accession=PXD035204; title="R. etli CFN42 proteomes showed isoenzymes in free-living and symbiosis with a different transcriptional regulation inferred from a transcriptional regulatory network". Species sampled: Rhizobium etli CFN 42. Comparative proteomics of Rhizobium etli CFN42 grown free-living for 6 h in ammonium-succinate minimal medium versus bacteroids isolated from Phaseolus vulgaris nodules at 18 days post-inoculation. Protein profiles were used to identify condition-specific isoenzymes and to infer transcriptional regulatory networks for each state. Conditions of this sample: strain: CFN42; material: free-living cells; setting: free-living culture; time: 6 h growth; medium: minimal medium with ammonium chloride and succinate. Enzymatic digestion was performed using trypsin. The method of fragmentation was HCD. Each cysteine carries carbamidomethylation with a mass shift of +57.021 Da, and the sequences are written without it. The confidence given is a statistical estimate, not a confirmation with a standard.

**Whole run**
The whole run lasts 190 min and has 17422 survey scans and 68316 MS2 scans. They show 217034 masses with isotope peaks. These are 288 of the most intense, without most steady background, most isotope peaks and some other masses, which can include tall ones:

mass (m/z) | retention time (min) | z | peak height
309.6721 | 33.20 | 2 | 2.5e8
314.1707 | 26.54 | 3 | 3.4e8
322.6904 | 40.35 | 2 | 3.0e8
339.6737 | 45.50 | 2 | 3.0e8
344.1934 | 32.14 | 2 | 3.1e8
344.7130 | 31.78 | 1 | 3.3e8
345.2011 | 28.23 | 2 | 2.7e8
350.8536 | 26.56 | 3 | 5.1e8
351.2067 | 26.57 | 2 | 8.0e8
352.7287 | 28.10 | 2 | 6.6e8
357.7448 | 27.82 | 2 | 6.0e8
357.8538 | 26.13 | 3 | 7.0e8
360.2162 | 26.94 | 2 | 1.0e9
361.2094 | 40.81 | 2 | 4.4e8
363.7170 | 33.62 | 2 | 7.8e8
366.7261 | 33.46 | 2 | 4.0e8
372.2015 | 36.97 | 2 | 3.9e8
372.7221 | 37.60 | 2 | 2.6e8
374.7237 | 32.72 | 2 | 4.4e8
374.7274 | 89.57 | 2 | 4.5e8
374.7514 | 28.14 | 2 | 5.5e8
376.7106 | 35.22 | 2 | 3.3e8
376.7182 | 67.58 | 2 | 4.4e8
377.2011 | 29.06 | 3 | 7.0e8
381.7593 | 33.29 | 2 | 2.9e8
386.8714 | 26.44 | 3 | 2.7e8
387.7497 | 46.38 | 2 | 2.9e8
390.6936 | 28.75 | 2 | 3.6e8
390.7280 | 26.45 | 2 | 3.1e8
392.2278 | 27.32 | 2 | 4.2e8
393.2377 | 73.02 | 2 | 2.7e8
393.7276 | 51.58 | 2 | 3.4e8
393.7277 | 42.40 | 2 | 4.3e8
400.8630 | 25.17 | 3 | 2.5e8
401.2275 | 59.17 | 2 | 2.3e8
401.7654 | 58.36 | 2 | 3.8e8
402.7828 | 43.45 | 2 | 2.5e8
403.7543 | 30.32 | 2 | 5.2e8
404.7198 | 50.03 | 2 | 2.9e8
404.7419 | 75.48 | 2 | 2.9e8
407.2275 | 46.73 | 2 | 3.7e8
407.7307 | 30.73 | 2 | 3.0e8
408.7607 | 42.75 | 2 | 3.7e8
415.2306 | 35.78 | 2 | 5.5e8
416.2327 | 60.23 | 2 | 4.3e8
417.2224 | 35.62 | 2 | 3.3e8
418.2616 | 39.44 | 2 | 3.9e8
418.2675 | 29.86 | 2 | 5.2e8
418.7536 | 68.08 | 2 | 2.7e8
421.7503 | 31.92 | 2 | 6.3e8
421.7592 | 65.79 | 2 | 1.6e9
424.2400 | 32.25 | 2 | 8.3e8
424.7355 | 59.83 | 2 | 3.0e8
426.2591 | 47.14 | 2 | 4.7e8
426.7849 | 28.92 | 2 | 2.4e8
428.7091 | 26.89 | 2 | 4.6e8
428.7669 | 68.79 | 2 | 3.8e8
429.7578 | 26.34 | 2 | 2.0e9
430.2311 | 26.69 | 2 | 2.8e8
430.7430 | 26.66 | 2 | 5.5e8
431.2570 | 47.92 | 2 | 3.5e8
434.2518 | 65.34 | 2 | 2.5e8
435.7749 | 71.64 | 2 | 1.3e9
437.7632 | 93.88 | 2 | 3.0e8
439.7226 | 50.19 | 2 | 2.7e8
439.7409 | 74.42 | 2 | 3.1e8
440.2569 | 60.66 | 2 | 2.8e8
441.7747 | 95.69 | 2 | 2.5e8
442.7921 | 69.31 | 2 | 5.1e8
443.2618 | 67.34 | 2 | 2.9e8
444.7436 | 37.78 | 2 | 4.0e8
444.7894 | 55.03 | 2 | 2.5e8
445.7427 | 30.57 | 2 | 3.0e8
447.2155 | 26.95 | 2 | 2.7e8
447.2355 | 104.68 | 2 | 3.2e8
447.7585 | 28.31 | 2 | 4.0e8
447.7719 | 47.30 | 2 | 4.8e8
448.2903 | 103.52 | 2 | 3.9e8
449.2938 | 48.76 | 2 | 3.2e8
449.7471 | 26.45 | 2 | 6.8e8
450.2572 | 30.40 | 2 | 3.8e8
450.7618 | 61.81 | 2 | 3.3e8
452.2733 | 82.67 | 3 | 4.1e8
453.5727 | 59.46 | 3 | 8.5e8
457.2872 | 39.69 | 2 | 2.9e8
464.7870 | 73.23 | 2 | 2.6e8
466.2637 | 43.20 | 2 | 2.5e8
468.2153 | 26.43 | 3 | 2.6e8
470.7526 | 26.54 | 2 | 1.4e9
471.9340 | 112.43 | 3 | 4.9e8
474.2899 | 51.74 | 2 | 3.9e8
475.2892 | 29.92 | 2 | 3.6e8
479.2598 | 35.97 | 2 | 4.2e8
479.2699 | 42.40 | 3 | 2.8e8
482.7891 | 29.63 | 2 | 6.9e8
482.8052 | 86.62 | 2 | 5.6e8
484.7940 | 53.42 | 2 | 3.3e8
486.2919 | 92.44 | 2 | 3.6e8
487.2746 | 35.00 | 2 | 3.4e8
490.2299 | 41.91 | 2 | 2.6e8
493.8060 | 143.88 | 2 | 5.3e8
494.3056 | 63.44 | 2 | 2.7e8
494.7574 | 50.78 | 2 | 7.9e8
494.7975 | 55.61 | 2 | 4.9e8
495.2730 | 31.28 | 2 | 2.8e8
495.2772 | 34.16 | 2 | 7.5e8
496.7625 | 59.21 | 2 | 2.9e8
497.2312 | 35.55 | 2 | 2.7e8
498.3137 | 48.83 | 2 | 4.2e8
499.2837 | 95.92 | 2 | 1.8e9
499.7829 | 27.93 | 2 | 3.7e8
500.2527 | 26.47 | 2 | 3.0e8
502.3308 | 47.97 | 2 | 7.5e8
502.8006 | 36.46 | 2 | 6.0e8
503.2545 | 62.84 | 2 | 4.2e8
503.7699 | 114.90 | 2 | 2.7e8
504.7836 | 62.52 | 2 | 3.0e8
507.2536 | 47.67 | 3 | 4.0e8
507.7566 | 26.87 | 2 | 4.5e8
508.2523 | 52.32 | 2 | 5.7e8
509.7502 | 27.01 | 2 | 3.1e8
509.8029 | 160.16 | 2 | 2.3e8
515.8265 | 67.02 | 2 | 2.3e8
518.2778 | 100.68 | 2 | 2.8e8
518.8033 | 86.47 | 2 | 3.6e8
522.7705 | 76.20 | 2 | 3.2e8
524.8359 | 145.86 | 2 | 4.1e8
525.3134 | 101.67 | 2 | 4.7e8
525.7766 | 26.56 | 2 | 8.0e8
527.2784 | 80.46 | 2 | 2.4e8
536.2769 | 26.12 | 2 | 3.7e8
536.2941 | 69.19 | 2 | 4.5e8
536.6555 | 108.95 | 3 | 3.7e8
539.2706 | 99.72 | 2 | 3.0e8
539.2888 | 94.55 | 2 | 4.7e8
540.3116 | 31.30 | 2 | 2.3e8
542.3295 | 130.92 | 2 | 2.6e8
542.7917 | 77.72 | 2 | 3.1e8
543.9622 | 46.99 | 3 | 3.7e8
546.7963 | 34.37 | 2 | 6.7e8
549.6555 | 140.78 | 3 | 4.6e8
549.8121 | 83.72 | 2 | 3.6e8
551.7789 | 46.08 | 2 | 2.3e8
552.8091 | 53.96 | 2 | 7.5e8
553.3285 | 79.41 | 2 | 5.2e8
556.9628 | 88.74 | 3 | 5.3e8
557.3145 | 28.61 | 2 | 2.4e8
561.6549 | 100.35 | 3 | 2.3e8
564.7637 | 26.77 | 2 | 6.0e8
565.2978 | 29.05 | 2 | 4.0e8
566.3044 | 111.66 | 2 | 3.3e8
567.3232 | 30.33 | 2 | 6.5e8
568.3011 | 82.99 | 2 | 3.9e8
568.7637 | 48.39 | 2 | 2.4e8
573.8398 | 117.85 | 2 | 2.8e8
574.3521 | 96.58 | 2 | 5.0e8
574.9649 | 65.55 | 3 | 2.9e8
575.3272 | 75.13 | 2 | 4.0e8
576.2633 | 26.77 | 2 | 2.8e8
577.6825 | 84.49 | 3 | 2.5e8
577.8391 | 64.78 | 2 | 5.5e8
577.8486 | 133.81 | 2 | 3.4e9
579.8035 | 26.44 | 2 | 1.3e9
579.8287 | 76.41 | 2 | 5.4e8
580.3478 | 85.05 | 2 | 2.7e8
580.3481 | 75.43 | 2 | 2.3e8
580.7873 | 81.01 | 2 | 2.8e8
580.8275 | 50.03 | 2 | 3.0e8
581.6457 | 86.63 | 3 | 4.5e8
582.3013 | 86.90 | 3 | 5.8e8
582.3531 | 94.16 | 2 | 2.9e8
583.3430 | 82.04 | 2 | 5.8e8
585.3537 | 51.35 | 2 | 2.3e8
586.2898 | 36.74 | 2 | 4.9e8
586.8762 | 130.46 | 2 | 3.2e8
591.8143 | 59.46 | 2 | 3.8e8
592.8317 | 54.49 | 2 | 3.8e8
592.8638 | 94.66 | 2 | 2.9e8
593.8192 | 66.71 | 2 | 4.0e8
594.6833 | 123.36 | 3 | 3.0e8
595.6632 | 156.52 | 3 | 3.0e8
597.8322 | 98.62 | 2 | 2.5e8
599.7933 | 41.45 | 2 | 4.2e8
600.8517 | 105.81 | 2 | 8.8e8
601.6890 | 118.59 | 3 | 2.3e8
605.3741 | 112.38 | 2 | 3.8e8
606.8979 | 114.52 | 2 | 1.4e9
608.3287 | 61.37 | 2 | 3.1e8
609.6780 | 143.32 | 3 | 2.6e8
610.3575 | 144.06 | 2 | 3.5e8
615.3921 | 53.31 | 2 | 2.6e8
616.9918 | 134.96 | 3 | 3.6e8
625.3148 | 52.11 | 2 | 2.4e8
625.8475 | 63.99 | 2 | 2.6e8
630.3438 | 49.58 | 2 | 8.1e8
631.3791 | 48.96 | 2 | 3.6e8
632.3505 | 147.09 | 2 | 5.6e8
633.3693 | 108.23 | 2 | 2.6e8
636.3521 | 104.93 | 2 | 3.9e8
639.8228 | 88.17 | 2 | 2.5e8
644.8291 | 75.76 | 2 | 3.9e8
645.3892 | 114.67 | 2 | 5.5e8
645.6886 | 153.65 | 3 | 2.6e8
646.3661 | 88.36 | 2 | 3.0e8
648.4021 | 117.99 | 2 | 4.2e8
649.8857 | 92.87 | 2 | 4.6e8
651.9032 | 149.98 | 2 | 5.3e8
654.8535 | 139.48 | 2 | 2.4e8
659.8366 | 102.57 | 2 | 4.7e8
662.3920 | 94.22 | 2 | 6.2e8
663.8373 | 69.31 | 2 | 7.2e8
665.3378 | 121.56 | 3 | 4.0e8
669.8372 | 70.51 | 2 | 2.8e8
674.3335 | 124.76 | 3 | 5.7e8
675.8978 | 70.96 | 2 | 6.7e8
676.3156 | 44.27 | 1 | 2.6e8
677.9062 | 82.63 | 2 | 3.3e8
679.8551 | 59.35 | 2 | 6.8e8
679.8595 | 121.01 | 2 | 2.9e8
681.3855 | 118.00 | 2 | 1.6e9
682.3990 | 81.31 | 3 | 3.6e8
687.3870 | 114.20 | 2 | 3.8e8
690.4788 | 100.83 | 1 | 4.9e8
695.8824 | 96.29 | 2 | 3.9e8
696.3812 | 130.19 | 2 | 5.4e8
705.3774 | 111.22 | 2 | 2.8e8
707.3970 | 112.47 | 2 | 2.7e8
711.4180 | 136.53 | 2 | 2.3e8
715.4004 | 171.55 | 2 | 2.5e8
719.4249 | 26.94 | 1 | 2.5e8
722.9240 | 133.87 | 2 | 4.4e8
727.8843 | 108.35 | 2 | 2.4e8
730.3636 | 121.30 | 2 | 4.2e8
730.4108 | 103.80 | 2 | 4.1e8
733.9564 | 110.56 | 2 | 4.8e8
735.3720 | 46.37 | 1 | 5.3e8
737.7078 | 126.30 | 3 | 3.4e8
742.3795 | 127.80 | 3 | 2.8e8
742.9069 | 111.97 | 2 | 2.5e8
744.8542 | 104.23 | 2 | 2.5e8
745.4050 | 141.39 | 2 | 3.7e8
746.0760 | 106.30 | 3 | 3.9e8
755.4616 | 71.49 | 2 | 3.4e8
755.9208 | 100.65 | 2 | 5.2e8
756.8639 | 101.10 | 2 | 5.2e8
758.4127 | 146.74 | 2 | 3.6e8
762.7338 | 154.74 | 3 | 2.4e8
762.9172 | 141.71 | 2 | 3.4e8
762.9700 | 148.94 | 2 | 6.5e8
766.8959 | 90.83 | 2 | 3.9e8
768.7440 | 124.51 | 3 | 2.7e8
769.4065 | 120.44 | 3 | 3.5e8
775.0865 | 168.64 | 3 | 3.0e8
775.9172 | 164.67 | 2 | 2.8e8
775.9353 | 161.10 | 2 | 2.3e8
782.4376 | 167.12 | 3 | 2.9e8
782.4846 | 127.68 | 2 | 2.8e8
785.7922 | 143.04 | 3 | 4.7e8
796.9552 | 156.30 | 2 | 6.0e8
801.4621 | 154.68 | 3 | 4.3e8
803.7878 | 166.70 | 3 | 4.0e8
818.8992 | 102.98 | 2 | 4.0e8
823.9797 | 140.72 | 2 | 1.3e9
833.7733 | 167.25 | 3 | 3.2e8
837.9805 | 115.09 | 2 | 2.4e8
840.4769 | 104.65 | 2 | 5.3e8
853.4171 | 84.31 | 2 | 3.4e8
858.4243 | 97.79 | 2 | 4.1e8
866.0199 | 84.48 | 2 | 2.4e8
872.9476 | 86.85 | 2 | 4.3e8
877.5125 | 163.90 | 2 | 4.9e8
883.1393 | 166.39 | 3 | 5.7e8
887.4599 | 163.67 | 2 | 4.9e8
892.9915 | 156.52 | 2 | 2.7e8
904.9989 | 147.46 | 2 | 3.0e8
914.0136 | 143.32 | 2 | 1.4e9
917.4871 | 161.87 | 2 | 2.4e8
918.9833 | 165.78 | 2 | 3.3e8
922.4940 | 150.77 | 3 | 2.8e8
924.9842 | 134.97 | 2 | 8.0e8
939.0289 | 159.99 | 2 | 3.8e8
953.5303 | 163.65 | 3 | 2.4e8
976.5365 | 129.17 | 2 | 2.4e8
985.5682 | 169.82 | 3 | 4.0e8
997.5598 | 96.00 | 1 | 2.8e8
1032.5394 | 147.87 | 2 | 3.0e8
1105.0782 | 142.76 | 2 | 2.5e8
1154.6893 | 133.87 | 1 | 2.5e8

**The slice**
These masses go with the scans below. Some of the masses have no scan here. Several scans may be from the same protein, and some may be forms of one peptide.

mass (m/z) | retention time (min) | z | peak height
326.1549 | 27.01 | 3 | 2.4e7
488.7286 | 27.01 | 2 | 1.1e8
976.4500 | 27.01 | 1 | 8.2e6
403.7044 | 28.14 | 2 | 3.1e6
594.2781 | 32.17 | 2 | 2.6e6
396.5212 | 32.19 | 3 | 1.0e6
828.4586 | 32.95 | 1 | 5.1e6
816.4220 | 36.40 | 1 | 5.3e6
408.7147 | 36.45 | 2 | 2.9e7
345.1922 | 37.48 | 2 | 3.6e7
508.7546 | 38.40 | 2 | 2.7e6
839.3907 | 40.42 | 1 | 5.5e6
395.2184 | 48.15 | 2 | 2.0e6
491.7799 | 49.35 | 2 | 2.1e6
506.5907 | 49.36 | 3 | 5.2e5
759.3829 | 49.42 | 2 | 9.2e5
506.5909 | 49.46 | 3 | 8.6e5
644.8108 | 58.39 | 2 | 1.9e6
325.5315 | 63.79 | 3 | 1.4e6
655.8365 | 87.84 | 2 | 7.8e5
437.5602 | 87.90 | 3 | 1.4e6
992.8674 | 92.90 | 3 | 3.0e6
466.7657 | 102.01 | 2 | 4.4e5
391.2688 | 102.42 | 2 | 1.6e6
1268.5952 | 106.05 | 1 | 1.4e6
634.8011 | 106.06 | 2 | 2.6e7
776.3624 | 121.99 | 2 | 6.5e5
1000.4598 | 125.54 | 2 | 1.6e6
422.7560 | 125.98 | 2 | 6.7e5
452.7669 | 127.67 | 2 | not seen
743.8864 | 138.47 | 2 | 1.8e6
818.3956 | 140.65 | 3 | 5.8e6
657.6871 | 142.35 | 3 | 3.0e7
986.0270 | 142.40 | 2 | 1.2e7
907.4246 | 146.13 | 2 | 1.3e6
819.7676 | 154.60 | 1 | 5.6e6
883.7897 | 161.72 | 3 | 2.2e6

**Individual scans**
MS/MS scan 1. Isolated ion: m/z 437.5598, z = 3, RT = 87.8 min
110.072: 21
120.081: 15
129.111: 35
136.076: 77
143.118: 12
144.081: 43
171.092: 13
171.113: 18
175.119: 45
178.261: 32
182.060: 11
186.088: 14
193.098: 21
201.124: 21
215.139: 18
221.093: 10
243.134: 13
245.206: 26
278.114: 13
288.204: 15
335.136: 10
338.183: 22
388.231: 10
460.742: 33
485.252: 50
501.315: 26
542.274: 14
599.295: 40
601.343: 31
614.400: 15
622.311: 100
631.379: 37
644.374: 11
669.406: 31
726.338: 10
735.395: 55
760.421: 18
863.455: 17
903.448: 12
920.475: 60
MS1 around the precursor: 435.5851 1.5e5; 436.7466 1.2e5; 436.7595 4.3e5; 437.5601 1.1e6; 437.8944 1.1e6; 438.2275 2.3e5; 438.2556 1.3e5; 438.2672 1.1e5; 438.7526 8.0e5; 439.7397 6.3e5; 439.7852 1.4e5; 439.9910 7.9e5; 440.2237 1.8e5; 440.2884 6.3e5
Best match: IGGYGQIHFYR
Confidence: confident
From: Lipopolysaccharide biosynthesis protein (nlpE2, Q2KC52)
Fragment annotation: [(110.072, "imm. H"), (120.081, "imm. F"), (136.076, "imm. Y"), (143.118, "a(2)"), (171.113, "b(2)"), (175.119, "y(1)"), (186.088, "int. GQ"), (193.098, "int. GY-CO"), (221.093, "int. GY"), (278.114, "int. GGY"), (335.136, "int. GGYG"), (338.183, "y(2)"), (460.742, "y(7) 2+"), (485.252, "y(3)"), (542.274, "y(8) 2+"), (599.295, "y(10) 2+"), (622.311, "y(4)"), (735.395, "y(5)"), (863.455, "y(6)"), (903.448, "y(7)-NH3"), (920.475, "y(7)")]

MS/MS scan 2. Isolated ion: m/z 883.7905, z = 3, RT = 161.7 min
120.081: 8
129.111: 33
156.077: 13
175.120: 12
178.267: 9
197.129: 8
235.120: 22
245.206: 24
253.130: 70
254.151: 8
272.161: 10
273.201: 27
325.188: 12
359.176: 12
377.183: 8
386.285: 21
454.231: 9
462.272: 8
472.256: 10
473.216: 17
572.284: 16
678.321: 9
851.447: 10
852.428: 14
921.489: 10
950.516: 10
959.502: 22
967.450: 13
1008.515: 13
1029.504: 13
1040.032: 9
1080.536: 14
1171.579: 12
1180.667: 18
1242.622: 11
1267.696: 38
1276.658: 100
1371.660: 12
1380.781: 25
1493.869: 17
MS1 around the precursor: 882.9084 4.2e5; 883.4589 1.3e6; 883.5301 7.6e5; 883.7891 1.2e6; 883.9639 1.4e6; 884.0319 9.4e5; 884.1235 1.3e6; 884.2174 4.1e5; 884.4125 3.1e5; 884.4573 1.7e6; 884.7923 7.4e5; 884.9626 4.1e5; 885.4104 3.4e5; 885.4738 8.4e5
Best match: LGTAEVESALVSHNLVSEAAVVGYPH
Confidence: fairly confident
From: Acetyl-coenzyme A synthetase (acsA, Q2K2T1)
Fragment annotation: [(156.077, "y(1)"), (235.120, "y(2)-H2O"), (253.130, "y(2)"), (254.151, "b(3)-H2O"), (272.161, "b(3)"), (325.188, "b(4)-H2O"), (454.231, "b(5)-H2O"), (473.216, "y(4)"), (572.284, "y(5)"), (1029.504, "y(10)"), (1040.032, "y(20) 2+"), (1276.658, "b(13)-H2O")]

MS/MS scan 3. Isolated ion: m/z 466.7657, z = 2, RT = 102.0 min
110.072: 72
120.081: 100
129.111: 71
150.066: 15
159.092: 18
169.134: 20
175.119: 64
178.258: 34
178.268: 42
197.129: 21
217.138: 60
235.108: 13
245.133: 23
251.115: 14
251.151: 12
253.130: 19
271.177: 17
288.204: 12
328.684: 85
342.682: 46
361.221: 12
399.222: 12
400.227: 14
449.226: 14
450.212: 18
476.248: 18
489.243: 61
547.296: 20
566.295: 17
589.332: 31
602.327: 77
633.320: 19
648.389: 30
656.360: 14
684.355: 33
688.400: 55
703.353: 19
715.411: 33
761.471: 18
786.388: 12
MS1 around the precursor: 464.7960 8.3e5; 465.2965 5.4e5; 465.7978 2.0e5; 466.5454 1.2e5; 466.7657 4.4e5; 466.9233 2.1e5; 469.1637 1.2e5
Best match: MLVIDVSR
Confidence: confident
From: Peptide deformylase (def, Q2KD52)
Fragment annotation: [(175.119, "y(1)"), (217.138, "a(2)"), (245.133, "b(2)"), (361.221, "y(3)"), (476.248, "y(4)"), (589.332, "y(5)"), (688.400, "y(6)")]

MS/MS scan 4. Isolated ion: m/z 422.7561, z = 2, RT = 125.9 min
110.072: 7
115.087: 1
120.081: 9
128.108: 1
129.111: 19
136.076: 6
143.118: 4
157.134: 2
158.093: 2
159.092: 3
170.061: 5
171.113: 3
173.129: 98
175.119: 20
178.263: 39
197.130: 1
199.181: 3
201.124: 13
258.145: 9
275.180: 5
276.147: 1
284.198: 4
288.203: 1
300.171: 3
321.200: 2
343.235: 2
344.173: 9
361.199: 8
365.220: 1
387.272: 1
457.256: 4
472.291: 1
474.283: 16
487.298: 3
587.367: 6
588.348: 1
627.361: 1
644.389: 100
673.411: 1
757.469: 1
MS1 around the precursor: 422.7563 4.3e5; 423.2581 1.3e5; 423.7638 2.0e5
Best match: SLGLLWR
Confidence: confident
From: Endonuclease/exonuclease/phosphatase family protein (RHE_CH03039, Q2K5T0)
Fragment annotation: [(143.118, "int. LG-CO"), (158.093, "y(1)-NH3"), (159.092, "imm. W"), (171.113, "int. LG"), (173.129, "a(2)"), (175.119, "y(1)"), (201.124, "b(2)"), (258.145, "b(3)"), (284.198, "int. LGL"), (300.171, "int. LW"), (344.173, "y(2)-NH3"), (361.199, "y(2)"), (457.256, "y(3)-NH3"), (474.283, "y(3)"), (587.367, "y(4)"), (627.361, "y(5)-NH3"), (644.389, "y(5)"), (757.469, "y(6)")]

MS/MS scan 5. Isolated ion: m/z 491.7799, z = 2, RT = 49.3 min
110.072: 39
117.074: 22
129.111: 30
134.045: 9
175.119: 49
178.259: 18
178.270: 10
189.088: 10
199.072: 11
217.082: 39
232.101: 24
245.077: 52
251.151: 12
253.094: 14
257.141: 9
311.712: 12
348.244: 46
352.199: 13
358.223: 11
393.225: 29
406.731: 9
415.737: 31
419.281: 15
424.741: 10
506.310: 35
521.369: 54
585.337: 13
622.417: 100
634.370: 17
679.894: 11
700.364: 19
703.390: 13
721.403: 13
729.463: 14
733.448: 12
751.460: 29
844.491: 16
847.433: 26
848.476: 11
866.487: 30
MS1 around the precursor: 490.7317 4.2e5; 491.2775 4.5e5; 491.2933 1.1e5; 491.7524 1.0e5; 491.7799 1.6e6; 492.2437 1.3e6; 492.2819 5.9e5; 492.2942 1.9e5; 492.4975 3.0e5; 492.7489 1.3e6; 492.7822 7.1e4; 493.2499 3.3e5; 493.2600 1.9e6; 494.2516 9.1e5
Best match: HDLVLGATR picked at isotope +1
Confidence: tentative
From: Probable transcriptional regulator protein (RHE_CH03722, Q2K3V9), if the peptide is right
Fragment annotation: [(110.072, "imm. H"), (175.119, "y(1)"), (253.094, "b(2)"), (729.463, "y(7)"), (844.491, "y(8)")]

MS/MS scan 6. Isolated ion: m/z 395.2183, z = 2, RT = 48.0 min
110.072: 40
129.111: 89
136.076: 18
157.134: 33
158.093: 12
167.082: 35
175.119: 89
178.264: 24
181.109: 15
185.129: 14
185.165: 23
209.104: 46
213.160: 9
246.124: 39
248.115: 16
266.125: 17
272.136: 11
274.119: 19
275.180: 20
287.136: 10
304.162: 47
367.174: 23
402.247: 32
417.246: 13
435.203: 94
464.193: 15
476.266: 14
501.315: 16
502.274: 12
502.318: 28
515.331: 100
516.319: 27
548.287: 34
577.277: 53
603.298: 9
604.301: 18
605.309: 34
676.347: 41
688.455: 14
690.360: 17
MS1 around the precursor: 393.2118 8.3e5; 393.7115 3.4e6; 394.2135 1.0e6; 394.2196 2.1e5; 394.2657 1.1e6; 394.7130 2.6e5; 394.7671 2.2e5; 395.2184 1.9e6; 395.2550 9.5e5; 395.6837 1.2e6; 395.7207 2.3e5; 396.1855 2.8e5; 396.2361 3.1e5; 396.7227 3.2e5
Best match: IAEMAVR
Confidence: leaning
From: Tyrosine phosphatase protein (RHE_CH01402, Q2KAD1), if the peptide is right
Fragment annotation: [(157.134, "a(2)"), (158.093, "y(1)-NH3"), (175.119, "y(1)"), (185.129, "b(2)"), (476.266, "y(4)"), (605.309, "y(5)"), (676.347, "y(6)")]

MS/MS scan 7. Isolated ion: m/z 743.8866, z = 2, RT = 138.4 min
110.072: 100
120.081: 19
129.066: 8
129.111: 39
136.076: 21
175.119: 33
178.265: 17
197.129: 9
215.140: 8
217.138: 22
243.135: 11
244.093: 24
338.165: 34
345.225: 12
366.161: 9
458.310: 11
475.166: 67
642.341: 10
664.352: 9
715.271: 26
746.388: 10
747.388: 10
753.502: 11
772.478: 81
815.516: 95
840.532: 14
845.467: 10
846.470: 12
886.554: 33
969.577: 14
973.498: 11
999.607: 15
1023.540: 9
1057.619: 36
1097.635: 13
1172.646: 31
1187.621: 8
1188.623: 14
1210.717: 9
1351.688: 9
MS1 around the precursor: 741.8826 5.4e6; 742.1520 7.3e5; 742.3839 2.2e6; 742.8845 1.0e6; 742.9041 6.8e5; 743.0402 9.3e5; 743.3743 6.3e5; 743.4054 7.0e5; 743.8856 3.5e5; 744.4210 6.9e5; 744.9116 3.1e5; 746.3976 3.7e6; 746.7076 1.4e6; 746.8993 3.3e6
Best match: GADADGNAPFLLGIR
Confidence: fairly confident
Fragment annotation: [(120.081, "imm. F"), (129.066, "b(2)"), (175.119, "y(1)"), (244.093, "b(3)"), (345.225, "y(3)"), (458.310, "y(4)"), (815.516, "y(7)"), (886.554, "y(8)"), (1057.619, "y(10)"), (1172.646, "y(11)")]

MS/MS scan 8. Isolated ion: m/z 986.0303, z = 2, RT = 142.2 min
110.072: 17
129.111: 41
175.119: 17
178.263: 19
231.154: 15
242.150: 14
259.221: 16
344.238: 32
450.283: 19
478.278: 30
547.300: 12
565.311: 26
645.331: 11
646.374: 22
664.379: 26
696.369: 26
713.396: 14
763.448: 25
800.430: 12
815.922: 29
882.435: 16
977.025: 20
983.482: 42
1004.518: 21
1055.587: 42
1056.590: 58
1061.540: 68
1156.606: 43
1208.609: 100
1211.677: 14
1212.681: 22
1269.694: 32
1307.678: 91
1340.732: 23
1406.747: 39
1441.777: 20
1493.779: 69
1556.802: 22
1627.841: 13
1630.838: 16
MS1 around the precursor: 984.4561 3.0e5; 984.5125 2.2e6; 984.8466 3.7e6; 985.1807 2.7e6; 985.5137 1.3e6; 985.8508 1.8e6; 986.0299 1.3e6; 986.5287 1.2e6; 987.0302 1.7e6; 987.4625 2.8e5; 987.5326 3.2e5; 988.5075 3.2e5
Best match: IGAVHSVVFGGFSPEALAGR
Confidence: confident
From: Acetyl-coenzyme A synthetase (acsA, Q2K2T1)
Fragment annotation: [(110.072, "imm. H"), (175.119, "y(1)"), (242.150, "b(3)"), (450.283, "a(5)"), (478.278, "b(5)"), (547.300, "b(6)-H2O"), (565.311, "b(6)"), (645.331, "y(13)-H2O 2+"), (646.374, "b(7)-H2O"), (664.379, "b(7)"), (696.369, "y(7)-NH3"), (713.396, "y(7)"), (763.448, "b(8)"), (800.430, "y(8)"), (815.922, "y(16) 2+"), (977.025, "p-H2O 2+"), (1004.518, "y(10)"), (1061.540, "y(11)"), (1208.609, "y(12)"), (1307.678, "y(13)"), (1406.747, "y(14)"), (1493.779, "y(15)"), (1630.838, "y(16)")]

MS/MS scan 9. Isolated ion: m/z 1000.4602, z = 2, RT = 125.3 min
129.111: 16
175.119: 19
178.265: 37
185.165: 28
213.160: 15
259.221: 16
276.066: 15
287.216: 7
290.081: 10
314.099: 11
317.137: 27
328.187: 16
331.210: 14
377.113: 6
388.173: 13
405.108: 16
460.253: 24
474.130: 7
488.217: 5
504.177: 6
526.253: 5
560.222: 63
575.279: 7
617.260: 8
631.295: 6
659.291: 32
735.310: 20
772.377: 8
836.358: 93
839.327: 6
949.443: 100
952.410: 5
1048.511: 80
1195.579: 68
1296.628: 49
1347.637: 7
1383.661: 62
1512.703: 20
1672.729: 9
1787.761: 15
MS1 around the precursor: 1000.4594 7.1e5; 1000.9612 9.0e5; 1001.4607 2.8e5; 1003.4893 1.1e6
Best match: IVDCESTFVITCDEGVR
Confidence: confident
From: Acetyl-coenzyme A synthetase (acsA, Q2K2T1)
Fragment annotation: [(175.119, "y(1)"), (185.165, "a(2)"), (213.160, "b(2)"), (276.066, "int. DC"), (290.081, "int. CE"), (328.187, "b(3)"), (331.210, "y(3)"), (377.113, "int. CES"), (405.108, "int. DCE"), (460.253, "y(4)"), (488.217, "b(4)"), (504.177, "int. VDCE"), (575.279, "y(5)"), (617.260, "b(5)"), (735.310, "y(6)"), (836.358, "y(7)"), (949.443, "y(8)"), (952.410, "b(8)"), (1048.511, "y(9)"), (1195.579, "y(10)"), (1296.628, "y(11)"), (1383.661, "y(12)"), (1512.703, "y(13)"), (1672.729, "y(14)"), (1787.761, "y(15)")]

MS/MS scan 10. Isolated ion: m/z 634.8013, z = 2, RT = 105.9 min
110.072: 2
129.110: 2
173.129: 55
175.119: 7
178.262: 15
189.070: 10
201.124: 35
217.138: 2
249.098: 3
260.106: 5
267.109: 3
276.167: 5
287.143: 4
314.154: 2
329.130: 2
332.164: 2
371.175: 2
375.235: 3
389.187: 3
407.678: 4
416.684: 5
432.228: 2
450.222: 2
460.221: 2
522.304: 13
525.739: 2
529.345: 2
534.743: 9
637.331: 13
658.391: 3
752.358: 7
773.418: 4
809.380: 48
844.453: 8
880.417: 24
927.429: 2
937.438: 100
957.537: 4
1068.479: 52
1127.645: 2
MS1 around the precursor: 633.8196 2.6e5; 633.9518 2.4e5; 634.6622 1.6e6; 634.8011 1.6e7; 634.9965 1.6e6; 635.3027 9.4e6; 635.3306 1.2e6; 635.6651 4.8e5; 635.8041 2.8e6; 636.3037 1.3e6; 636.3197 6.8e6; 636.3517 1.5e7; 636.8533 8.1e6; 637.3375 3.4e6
Best match: SLMGAGDDFVTR
Confidence: confident
From: Acetyl-coenzyme A synthetase (acsA, Q2K2T1)
Fragment annotation: [(173.129, "a(2)"), (175.119, "y(1)"), (189.070, "int. MG"), (201.124, "b(2)"), (260.106, "int. MGA"), (276.167, "y(2)"), (314.154, "b(3)-H2O"), (332.164, "b(3)"), (371.175, "b(4)-H2O"), (375.235, "y(3)"), (389.187, "b(4)"), (432.228, "a(5)"), (460.221, "b(5)"), (522.304, "y(4)"), (525.739, "y(10)-H2O 2+"), (534.743, "y(10) 2+"), (637.331, "y(5)"), (752.358, "y(6)"), (809.380, "y(7)"), (880.417, "y(8)"), (937.438, "y(9)"), (1068.479, "y(10)")]

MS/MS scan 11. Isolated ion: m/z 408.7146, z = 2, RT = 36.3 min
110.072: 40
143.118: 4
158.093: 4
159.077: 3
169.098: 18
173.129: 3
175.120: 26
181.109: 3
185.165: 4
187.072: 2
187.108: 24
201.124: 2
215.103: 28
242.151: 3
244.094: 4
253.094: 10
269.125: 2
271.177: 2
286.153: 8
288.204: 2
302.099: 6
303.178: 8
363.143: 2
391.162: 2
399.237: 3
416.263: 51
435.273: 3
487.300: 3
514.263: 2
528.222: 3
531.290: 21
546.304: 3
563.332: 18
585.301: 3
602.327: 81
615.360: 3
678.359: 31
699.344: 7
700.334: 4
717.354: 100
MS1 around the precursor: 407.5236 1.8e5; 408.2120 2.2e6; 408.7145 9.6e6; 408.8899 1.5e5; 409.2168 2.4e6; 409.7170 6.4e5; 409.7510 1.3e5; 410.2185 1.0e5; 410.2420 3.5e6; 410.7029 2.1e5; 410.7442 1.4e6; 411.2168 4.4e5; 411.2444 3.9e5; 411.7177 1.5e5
Best match: VDADLQR
Confidence: confident
From: Peptide deformylase (def, Q2KD52)
Fragment annotation: [(158.093, "y(1)-NH3"), (159.077, "int. DA-CO"), (175.120, "y(1)"), (187.072, "int. DA"), (187.108, "a(2)"), (215.103, "b(2)"), (242.151, "int. LQ"), (286.153, "y(2)-NH3"), (302.099, "int. DAD"), (303.178, "y(2)"), (399.237, "y(3)-NH3"), (416.263, "y(3)"), (514.263, "y(4)-NH3"), (531.290, "y(4)"), (585.301, "y(5)-NH3"), (602.327, "y(5)"), (699.344, "y(6)-H2O"), (700.334, "y(6)-NH3"), (717.354, "y(6)")]

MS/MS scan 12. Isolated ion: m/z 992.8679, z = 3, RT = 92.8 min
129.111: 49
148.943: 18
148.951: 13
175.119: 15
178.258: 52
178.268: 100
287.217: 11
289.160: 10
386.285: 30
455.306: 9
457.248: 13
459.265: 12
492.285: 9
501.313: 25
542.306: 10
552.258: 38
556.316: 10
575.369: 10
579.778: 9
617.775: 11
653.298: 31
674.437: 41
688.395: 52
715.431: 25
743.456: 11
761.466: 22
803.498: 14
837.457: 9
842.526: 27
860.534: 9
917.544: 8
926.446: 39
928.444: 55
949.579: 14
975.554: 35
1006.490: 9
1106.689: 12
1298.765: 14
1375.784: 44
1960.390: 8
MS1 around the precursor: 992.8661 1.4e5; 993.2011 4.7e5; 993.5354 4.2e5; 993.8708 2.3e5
Best match: no reliable match

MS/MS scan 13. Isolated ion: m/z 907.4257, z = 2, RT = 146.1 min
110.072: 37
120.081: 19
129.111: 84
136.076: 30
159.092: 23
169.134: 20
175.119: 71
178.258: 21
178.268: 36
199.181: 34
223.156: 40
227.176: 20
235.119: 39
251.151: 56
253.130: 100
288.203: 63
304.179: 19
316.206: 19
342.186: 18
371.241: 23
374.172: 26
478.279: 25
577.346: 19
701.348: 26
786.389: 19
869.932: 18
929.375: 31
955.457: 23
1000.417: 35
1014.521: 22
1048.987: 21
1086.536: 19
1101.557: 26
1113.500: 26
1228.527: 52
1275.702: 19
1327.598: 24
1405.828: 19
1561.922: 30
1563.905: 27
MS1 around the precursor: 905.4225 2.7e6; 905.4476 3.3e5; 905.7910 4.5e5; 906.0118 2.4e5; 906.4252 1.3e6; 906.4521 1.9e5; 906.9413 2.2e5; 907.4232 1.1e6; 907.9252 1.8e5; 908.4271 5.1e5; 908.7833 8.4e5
Best match: IPFEVDLATQYDCSR
Confidence: fairly confident
From: Histidine utilization repressor (RHE_PE00075, Q2K068)
Fragment annotation: [(120.081, "imm. F"), (136.076, "imm. Y"), (175.119, "y(1)"), (374.172, "int. PFE"), (701.348, "b(6)"), (929.375, "y(7)"), (1000.417, "y(8)"), (1113.500, "y(9)"), (1228.527, "y(10)"), (1327.598, "y(11)")]

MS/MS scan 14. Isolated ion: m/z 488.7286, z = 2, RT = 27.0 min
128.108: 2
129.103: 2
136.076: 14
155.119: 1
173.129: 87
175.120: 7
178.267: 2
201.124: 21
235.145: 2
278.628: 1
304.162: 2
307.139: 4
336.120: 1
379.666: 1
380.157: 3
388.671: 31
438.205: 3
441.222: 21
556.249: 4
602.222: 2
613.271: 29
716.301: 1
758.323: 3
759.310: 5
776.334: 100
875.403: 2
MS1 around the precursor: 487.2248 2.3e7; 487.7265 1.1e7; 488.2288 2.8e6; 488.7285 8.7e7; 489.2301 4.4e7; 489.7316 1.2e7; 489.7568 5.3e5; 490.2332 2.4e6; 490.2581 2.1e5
Best match: TVYGDHER
Confidence: confident
From: Acetyl-coenzyme A synthetase (acsA, Q2K2T1)
Fragment annotation: [(136.076, "imm. Y"), (173.129, "a(2)"), (175.120, "y(1)"), (201.124, "b(2)"), (278.628, "y(4) 2+"), (304.162, "y(2)"), (307.139, "y(5) 2+"), (336.120, "int. YGD"), (379.666, "y(6)-H2O 2+"), (380.157, "y(6)-NH3 2+"), (388.671, "y(6) 2+"), (438.205, "y(7) 2+"), (441.222, "y(3)"), (556.249, "y(4)"), (613.271, "y(5)"), (758.323, "y(6)-H2O"), (759.310, "y(6)-NH3"), (776.334, "y(6)"), (875.403, "y(7)")]

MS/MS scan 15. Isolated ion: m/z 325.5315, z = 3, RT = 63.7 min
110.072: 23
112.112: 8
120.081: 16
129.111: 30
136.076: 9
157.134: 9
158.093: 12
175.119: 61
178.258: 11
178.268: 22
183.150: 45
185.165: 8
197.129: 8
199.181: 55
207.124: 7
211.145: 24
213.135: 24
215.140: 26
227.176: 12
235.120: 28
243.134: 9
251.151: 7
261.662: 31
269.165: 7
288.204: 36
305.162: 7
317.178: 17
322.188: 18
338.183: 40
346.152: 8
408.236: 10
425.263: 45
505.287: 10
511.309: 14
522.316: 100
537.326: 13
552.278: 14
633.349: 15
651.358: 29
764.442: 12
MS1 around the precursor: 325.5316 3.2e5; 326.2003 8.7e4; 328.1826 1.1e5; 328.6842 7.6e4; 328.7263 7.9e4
Best match: PLIEPHIR
Confidence: confident
From: Endonuclease/exonuclease/phosphatase family protein (RHE_CH03039, Q2K5T0)
Fragment annotation: [(110.072, "imm. H"), (158.093, "y(1)-NH3"), (175.119, "y(1)"), (183.150, "a(2)"), (199.181, "int. LI-CO"), (207.124, "int. PH-CO"), (211.145, "b(2)"), (213.135, "y(3) 2+"), (215.140, "int. IE-CO"), (227.176, "int. LI"), (235.120, "int. PH"), (243.134, "int. IE"), (251.151, "int. HI"), (261.662, "y(4) 2+"), (288.204, "y(2)"), (317.178, "y(5)-H2O 2+"), (408.236, "y(3)-NH3"), (425.263, "y(3)"), (505.287, "y(4)-NH3"), (522.316, "y(4)"), (633.349, "y(5)-H2O"), (651.358, "y(5)"), (764.442, "y(6)")]

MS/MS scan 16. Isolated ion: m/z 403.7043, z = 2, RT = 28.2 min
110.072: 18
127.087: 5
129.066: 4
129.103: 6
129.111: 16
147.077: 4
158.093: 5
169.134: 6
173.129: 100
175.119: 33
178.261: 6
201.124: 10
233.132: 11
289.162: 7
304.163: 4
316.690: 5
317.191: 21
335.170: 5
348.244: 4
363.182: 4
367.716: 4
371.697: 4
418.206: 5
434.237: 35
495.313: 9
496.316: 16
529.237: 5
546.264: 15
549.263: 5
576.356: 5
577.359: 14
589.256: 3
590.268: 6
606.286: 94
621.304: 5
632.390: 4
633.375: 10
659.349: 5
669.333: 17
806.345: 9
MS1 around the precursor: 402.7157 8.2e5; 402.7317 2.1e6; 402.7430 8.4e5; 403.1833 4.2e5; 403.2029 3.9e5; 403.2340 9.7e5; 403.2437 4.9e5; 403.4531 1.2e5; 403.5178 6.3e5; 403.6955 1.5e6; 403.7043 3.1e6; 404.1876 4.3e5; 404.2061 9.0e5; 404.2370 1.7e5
Best match: SIGDGTTR
Confidence: fairly confident
From: Beta-lactamase (bla, Q2KAW1)
Fragment annotation: [(158.093, "y(1)-NH3"), (173.129, "a(2)"), (175.119, "y(1)"), (201.124, "b(2)"), (434.237, "y(4)"), (549.263, "y(5)"), (589.256, "y(6)-NH3"), (606.286, "y(6)")]

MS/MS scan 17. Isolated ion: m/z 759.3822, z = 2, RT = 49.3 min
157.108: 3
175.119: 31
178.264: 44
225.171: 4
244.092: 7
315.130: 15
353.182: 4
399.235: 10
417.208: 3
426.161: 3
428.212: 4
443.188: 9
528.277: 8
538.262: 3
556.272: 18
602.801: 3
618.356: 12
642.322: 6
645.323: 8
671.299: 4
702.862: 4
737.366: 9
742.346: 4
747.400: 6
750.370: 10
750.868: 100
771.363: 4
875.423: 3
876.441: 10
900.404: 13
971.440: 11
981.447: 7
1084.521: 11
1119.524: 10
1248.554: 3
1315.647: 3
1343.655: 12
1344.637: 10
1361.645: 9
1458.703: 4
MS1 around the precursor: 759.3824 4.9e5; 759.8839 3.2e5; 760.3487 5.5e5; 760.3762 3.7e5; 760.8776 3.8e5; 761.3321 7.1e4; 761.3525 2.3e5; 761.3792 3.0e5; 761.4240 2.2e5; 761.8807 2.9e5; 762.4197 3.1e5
Best match: RIENEEEAISTAR
Confidence: confident
From: FMNH2-dependent monooxygenase protein (RHE_CH03363, Q2K4W0)
Fragment annotation: [(157.108, "y(1)-H2O"), (175.119, "y(1)"), (244.092, "int. EN"), (399.235, "b(3)"), (417.208, "y(4)-NH3"), (618.356, "y(6)"), (642.322, "b(5)"), (747.400, "y(7)"), (750.370, "p-H2O 2+"), (750.868, "p-NH3 2+"), (771.363, "b(6)"), (876.441, "y(8)"), (900.404, "b(7)"), (971.440, "b(8)"), (1084.521, "b(9)"), (1119.524, "y(10)"), (1315.647, "a(12)"), (1343.655, "b(12)"), (1344.637, "y(12)-NH3"), (1361.645, "y(12)")]

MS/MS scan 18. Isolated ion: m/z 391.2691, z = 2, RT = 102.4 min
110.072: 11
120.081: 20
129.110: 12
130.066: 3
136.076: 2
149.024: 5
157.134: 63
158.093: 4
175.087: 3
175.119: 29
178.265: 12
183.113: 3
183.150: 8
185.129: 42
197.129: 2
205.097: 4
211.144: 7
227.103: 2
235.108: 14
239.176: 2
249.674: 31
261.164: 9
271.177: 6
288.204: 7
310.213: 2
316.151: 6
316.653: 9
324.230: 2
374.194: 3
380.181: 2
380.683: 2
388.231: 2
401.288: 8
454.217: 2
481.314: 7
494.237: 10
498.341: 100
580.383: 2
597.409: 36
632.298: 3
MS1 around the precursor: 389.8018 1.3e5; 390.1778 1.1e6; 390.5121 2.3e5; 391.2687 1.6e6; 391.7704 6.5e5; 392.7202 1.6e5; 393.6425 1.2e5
Best match: AIVPILR
Confidence: confident
From: Probable D-amino acid oxidase protein (RHE_CH03144, Q2K5H6)
Fragment annotation: [(157.134, "a(2)"), (158.093, "y(1)-NH3"), (175.119, "y(1)"), (183.150, "int. PI-CO"), (185.129, "b(2)"), (197.129, "int. VP"), (211.144, "int. PI"), (249.674, "y(4) 2+"), (271.177, "y(2)-NH3"), (288.204, "y(2)"), (310.213, "int. IVP"), (324.230, "int. PIL"), (401.288, "y(3)"), (481.314, "y(4)-NH3"), (498.341, "y(4)"), (580.383, "y(5)-NH3"), (597.409, "y(5)")]

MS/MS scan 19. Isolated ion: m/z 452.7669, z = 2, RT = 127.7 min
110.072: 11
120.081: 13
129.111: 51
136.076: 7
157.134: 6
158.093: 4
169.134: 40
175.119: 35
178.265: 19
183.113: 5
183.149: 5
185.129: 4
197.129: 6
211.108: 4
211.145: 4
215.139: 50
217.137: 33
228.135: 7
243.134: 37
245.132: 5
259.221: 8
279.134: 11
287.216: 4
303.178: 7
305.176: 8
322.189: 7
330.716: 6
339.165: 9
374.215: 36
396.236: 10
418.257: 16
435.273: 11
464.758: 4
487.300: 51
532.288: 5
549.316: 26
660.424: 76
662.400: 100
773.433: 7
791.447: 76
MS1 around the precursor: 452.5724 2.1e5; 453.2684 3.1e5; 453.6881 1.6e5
Best match: IELNLFR
Confidence: confident
From: Probable transcriptional regulator protein (RHE_CH03722, Q2K3V9)
Fragment annotation: [(120.081, "imm. F"), (158.093, "y(1)-NH3"), (175.119, "y(1)"), (215.139, "a(2)"), (228.135, "int. LN"), (243.134, "b(2)"), (322.189, "y(2)"), (435.273, "y(3)"), (532.288, "y(4)-NH3"), (549.316, "y(4)"), (662.400, "y(5)"), (773.433, "y(6)-H2O"), (791.447, "y(6)")]

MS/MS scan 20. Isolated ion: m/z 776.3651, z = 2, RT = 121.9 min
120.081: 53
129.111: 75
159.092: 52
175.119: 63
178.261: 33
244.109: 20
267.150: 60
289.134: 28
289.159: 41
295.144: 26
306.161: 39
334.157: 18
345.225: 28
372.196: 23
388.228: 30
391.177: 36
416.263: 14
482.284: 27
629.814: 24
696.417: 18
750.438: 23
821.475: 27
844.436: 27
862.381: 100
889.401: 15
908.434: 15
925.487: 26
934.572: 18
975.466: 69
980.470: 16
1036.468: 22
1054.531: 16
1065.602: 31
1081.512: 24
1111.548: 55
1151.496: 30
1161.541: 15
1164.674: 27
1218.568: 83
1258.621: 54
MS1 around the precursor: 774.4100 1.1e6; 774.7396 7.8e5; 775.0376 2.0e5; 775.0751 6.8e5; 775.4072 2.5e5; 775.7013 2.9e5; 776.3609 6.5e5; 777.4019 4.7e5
Best match: WFGWISGENYHR
Confidence: leaning
From: Lipopolysaccharide biosynthesis protein (nlpE2, Q2KC52), if the peptide is right
Fragment annotation: [(120.081, "imm. F"), (159.092, "imm. W"), (175.119, "y(1)"), (306.161, "a(2)"), (334.157, "b(2)"), (391.177, "b(3)"), (862.381, "y(7)"), (975.466, "y(8)"), (1161.541, "y(9)"), (1218.568, "y(10)")]

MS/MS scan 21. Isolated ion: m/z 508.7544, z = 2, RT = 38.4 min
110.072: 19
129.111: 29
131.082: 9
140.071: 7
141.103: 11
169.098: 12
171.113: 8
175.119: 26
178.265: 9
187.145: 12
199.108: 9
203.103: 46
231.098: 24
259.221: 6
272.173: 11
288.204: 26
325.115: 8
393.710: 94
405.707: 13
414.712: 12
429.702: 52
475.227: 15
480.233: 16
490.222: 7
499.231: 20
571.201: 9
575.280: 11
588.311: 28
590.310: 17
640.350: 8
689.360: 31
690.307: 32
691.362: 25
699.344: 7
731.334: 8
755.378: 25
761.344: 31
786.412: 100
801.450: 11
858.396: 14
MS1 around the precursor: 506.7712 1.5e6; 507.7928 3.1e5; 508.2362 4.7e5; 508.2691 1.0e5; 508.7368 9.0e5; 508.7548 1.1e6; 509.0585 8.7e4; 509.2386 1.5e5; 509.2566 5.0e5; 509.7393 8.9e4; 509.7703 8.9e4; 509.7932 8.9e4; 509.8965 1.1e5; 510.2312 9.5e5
Best match: TEPTLNEGR
Confidence: confident
From: Beta-lactamase (bla, Q2KAW1)
Fragment annotation: [(171.113, "int. PT-CO"), (175.119, "y(1)"), (199.108, "int. PT"), (203.103, "a(2)"), (231.098, "b(2)"), (393.710, "y(7) 2+"), (475.227, "y(4)"), (588.311, "y(5)"), (689.360, "y(6)"), (786.412, "y(7)")]

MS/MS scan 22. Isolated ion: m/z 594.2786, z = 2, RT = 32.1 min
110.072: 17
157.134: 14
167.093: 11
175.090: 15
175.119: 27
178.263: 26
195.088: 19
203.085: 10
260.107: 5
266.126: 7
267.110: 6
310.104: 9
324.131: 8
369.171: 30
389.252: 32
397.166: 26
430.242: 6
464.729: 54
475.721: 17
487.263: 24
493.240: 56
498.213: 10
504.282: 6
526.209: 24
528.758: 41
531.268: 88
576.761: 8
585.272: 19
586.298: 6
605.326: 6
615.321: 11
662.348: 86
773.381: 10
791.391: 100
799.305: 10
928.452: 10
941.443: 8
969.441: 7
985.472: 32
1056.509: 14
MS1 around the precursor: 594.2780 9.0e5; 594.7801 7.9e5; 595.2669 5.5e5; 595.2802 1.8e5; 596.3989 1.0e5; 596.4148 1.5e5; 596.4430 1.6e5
Best match: MAGHEGTDTLR
Confidence: confident
From: Acetyl-coenzyme A synthetase (acsA, Q2K2T1)
Fragment annotation: [(110.072, "imm. H"), (167.093, "int. GH-CO"), (175.090, "a(2)"), (175.119, "y(1)"), (195.088, "int. GH"), (203.085, "b(2)"), (260.107, "b(3)"), (266.126, "int. AGH"), (267.110, "int. HE"), (324.131, "int. GHE"), (369.171, "a(4)"), (389.252, "y(3)"), (397.166, "b(4)"), (464.729, "y(8) 2+"), (493.240, "y(9) 2+"), (498.213, "b(10)-H2O 2+"), (504.282, "y(4)"), (526.209, "b(5)"), (528.758, "y(10) 2+"), (585.272, "p-H2O 2+"), (605.326, "y(5)"), (662.348, "y(6)"), (773.381, "y(7)-H2O"), (791.391, "y(7)"), (799.305, "b(8)"), (928.452, "y(8)"), (985.472, "y(9)"), (1056.509, "y(10)")]

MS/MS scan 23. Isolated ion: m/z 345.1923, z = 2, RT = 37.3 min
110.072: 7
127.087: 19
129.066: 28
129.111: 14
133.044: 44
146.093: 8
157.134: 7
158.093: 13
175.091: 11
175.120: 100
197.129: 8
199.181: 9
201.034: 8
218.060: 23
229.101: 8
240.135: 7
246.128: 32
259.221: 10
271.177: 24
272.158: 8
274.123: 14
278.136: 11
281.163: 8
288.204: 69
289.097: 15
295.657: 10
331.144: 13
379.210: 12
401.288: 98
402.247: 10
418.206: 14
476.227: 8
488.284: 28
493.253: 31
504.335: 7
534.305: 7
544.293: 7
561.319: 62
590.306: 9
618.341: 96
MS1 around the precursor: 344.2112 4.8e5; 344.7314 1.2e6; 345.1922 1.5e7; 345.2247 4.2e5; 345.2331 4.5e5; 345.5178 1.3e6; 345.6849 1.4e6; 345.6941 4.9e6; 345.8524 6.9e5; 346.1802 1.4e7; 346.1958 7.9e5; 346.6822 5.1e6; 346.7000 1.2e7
Best match: no reliable match

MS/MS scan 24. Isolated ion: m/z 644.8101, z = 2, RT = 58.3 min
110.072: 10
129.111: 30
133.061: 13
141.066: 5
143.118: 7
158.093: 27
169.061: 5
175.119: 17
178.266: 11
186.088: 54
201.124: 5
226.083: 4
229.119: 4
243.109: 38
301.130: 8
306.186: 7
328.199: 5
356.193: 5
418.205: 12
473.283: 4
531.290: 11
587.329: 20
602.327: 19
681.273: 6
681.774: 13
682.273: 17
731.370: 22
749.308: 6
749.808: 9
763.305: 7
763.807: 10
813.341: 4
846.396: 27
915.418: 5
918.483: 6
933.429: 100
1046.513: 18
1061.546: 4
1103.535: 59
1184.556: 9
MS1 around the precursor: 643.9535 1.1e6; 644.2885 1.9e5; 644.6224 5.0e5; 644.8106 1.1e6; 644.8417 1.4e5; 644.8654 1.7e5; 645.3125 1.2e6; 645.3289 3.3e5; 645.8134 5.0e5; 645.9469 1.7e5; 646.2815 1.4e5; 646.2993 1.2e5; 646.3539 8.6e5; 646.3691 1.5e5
Best match: NAGLSDEAINER
Confidence: confident
From: Lipopolysaccharide biosynthesis protein (nlpE2, Q2KC52)
Fragment annotation: [(158.093, "a(2)"), (169.061, "b(2)-NH3"), (175.119, "y(1)"), (186.088, "b(2)"), (201.124, "int. LS"), (226.083, "b(3)-NH3"), (243.109, "b(3)"), (328.199, "a(4)"), (356.193, "b(4)"), (418.205, "y(3)"), (531.290, "y(4)"), (602.327, "y(5)"), (731.370, "y(6)"), (846.396, "y(7)"), (915.418, "y(8)-H2O"), (933.429, "y(8)"), (1046.513, "y(9)"), (1103.535, "y(10)")]

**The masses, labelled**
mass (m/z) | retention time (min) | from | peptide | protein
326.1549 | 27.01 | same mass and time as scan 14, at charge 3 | TVYGDHER | acsA
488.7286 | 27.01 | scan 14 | TVYGDHER | acsA
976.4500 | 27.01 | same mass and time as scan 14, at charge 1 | TVYGDHER | acsA
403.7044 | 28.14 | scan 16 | SIGDGTTR | bla
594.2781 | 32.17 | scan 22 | MAGHEGTDTLR | acsA
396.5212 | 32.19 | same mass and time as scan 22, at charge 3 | MAGHEGTDTLR | acsA
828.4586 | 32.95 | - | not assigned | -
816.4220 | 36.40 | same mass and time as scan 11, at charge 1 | VDADLQR | def
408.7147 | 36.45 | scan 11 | VDADLQR | def
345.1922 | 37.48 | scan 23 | not assigned | -
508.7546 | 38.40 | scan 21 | TEPTLNEGR | bla
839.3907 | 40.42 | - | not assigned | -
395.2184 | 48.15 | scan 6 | IAEMAVR (uncertain) | Tyrosine phosphatase protein (Q2KAD1), if the peptide is right
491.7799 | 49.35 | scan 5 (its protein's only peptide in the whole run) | HDLVLGATR picked at isotope +1 (uncertain) | Probable transcriptional regulator protein (Q2K3V9), if the peptide is right (rests on one peptide)
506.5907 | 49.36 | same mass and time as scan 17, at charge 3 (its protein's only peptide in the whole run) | RIENEEEAISTAR | FMNH2-dependent monooxygenase protein (Q2K4W0) (rests on one peptide)
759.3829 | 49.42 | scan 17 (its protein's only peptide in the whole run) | RIENEEEAISTAR | FMNH2-dependent monooxygenase protein (Q2K4W0) (rests on one peptide)
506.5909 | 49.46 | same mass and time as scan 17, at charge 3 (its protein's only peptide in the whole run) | RIENEEEAISTAR | FMNH2-dependent monooxygenase protein (Q2K4W0) (rests on one peptide)
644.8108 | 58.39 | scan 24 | NAGLSDEAINER | nlpE2
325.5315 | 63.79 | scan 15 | PLIEPHIR | Endonuclease/exonuclease/phosphatase family protein (Q2K5T0)
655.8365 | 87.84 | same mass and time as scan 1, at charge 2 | IGGYGQIHFYR | nlpE2
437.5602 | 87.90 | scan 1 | IGGYGQIHFYR | nlpE2
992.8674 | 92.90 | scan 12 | not assigned | -
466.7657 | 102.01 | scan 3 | MLVIDVSR | def
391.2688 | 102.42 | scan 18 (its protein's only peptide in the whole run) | AIVPILR | Probable D-amino acid oxidase protein (Q2K5H6) (rests on one peptide)
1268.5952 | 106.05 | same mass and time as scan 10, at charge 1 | SLMGAGDDFVTR | acsA
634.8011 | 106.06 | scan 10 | SLMGAGDDFVTR | acsA
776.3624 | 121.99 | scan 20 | WFGWISGENYHR (uncertain) | nlpE2, if the peptide is right
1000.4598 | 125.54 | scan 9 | IVDCESTFVITCDEGVR | acsA
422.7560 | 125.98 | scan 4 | SLGLLWR | Endonuclease/exonuclease/phosphatase family protein (Q2K5T0)
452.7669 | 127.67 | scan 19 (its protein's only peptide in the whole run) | IELNLFR | Probable transcriptional regulator protein (Q2K3V9) (rests on one peptide)
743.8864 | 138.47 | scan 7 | GADADGNAPFLLGIR | -
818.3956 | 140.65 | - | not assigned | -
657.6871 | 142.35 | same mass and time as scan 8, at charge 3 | IGAVHSVVFGGFSPEALAGR | acsA
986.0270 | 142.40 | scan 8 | IGAVHSVVFGGFSPEALAGR | acsA
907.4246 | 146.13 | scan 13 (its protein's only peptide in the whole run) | IPFEVDLATQYDCSR | Histidine utilization repressor (Q2K068) (rests on one peptide)
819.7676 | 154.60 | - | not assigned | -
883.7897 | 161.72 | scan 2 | LGTAEVESALVSHNLVSEAAVVGYPH | acsA

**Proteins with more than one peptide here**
- Scans 1 and 24: 2 peptides of Lipopolysaccharide biosynthesis protein (nlpE2, Q2KC52). These scans cover residues 9-19 and 313-324 of its 526 residues. Scan 20 may belong here too.
- Scans 2, 8, 9, 10, 14 and 22: 6 peptides of Acetyl-coenzyme A synthetase (acsA, Q2K2T1). These scans cover residues 153-189, 363-374, 476-483, 527-552 and 566-576 of its 651 residues.
- Scans 3 and 11: 2 peptides of Peptide deformylase (def, Q2KD52). These scans cover residues 24-30 and 58-65 of its 171 residues.
- Scans 4 and 15: 2 peptides of Endonuclease/exonuclease/phosphatase family protein (RHE_CH03039, Q2K5T0). These scans cover residues 166-180 of its 310 residues.
- Scans 16 and 21: 2 peptides of Beta-lactamase (bla, Q2KAW1). These scans cover residues 162-169 and 173-181 of its 296 residues.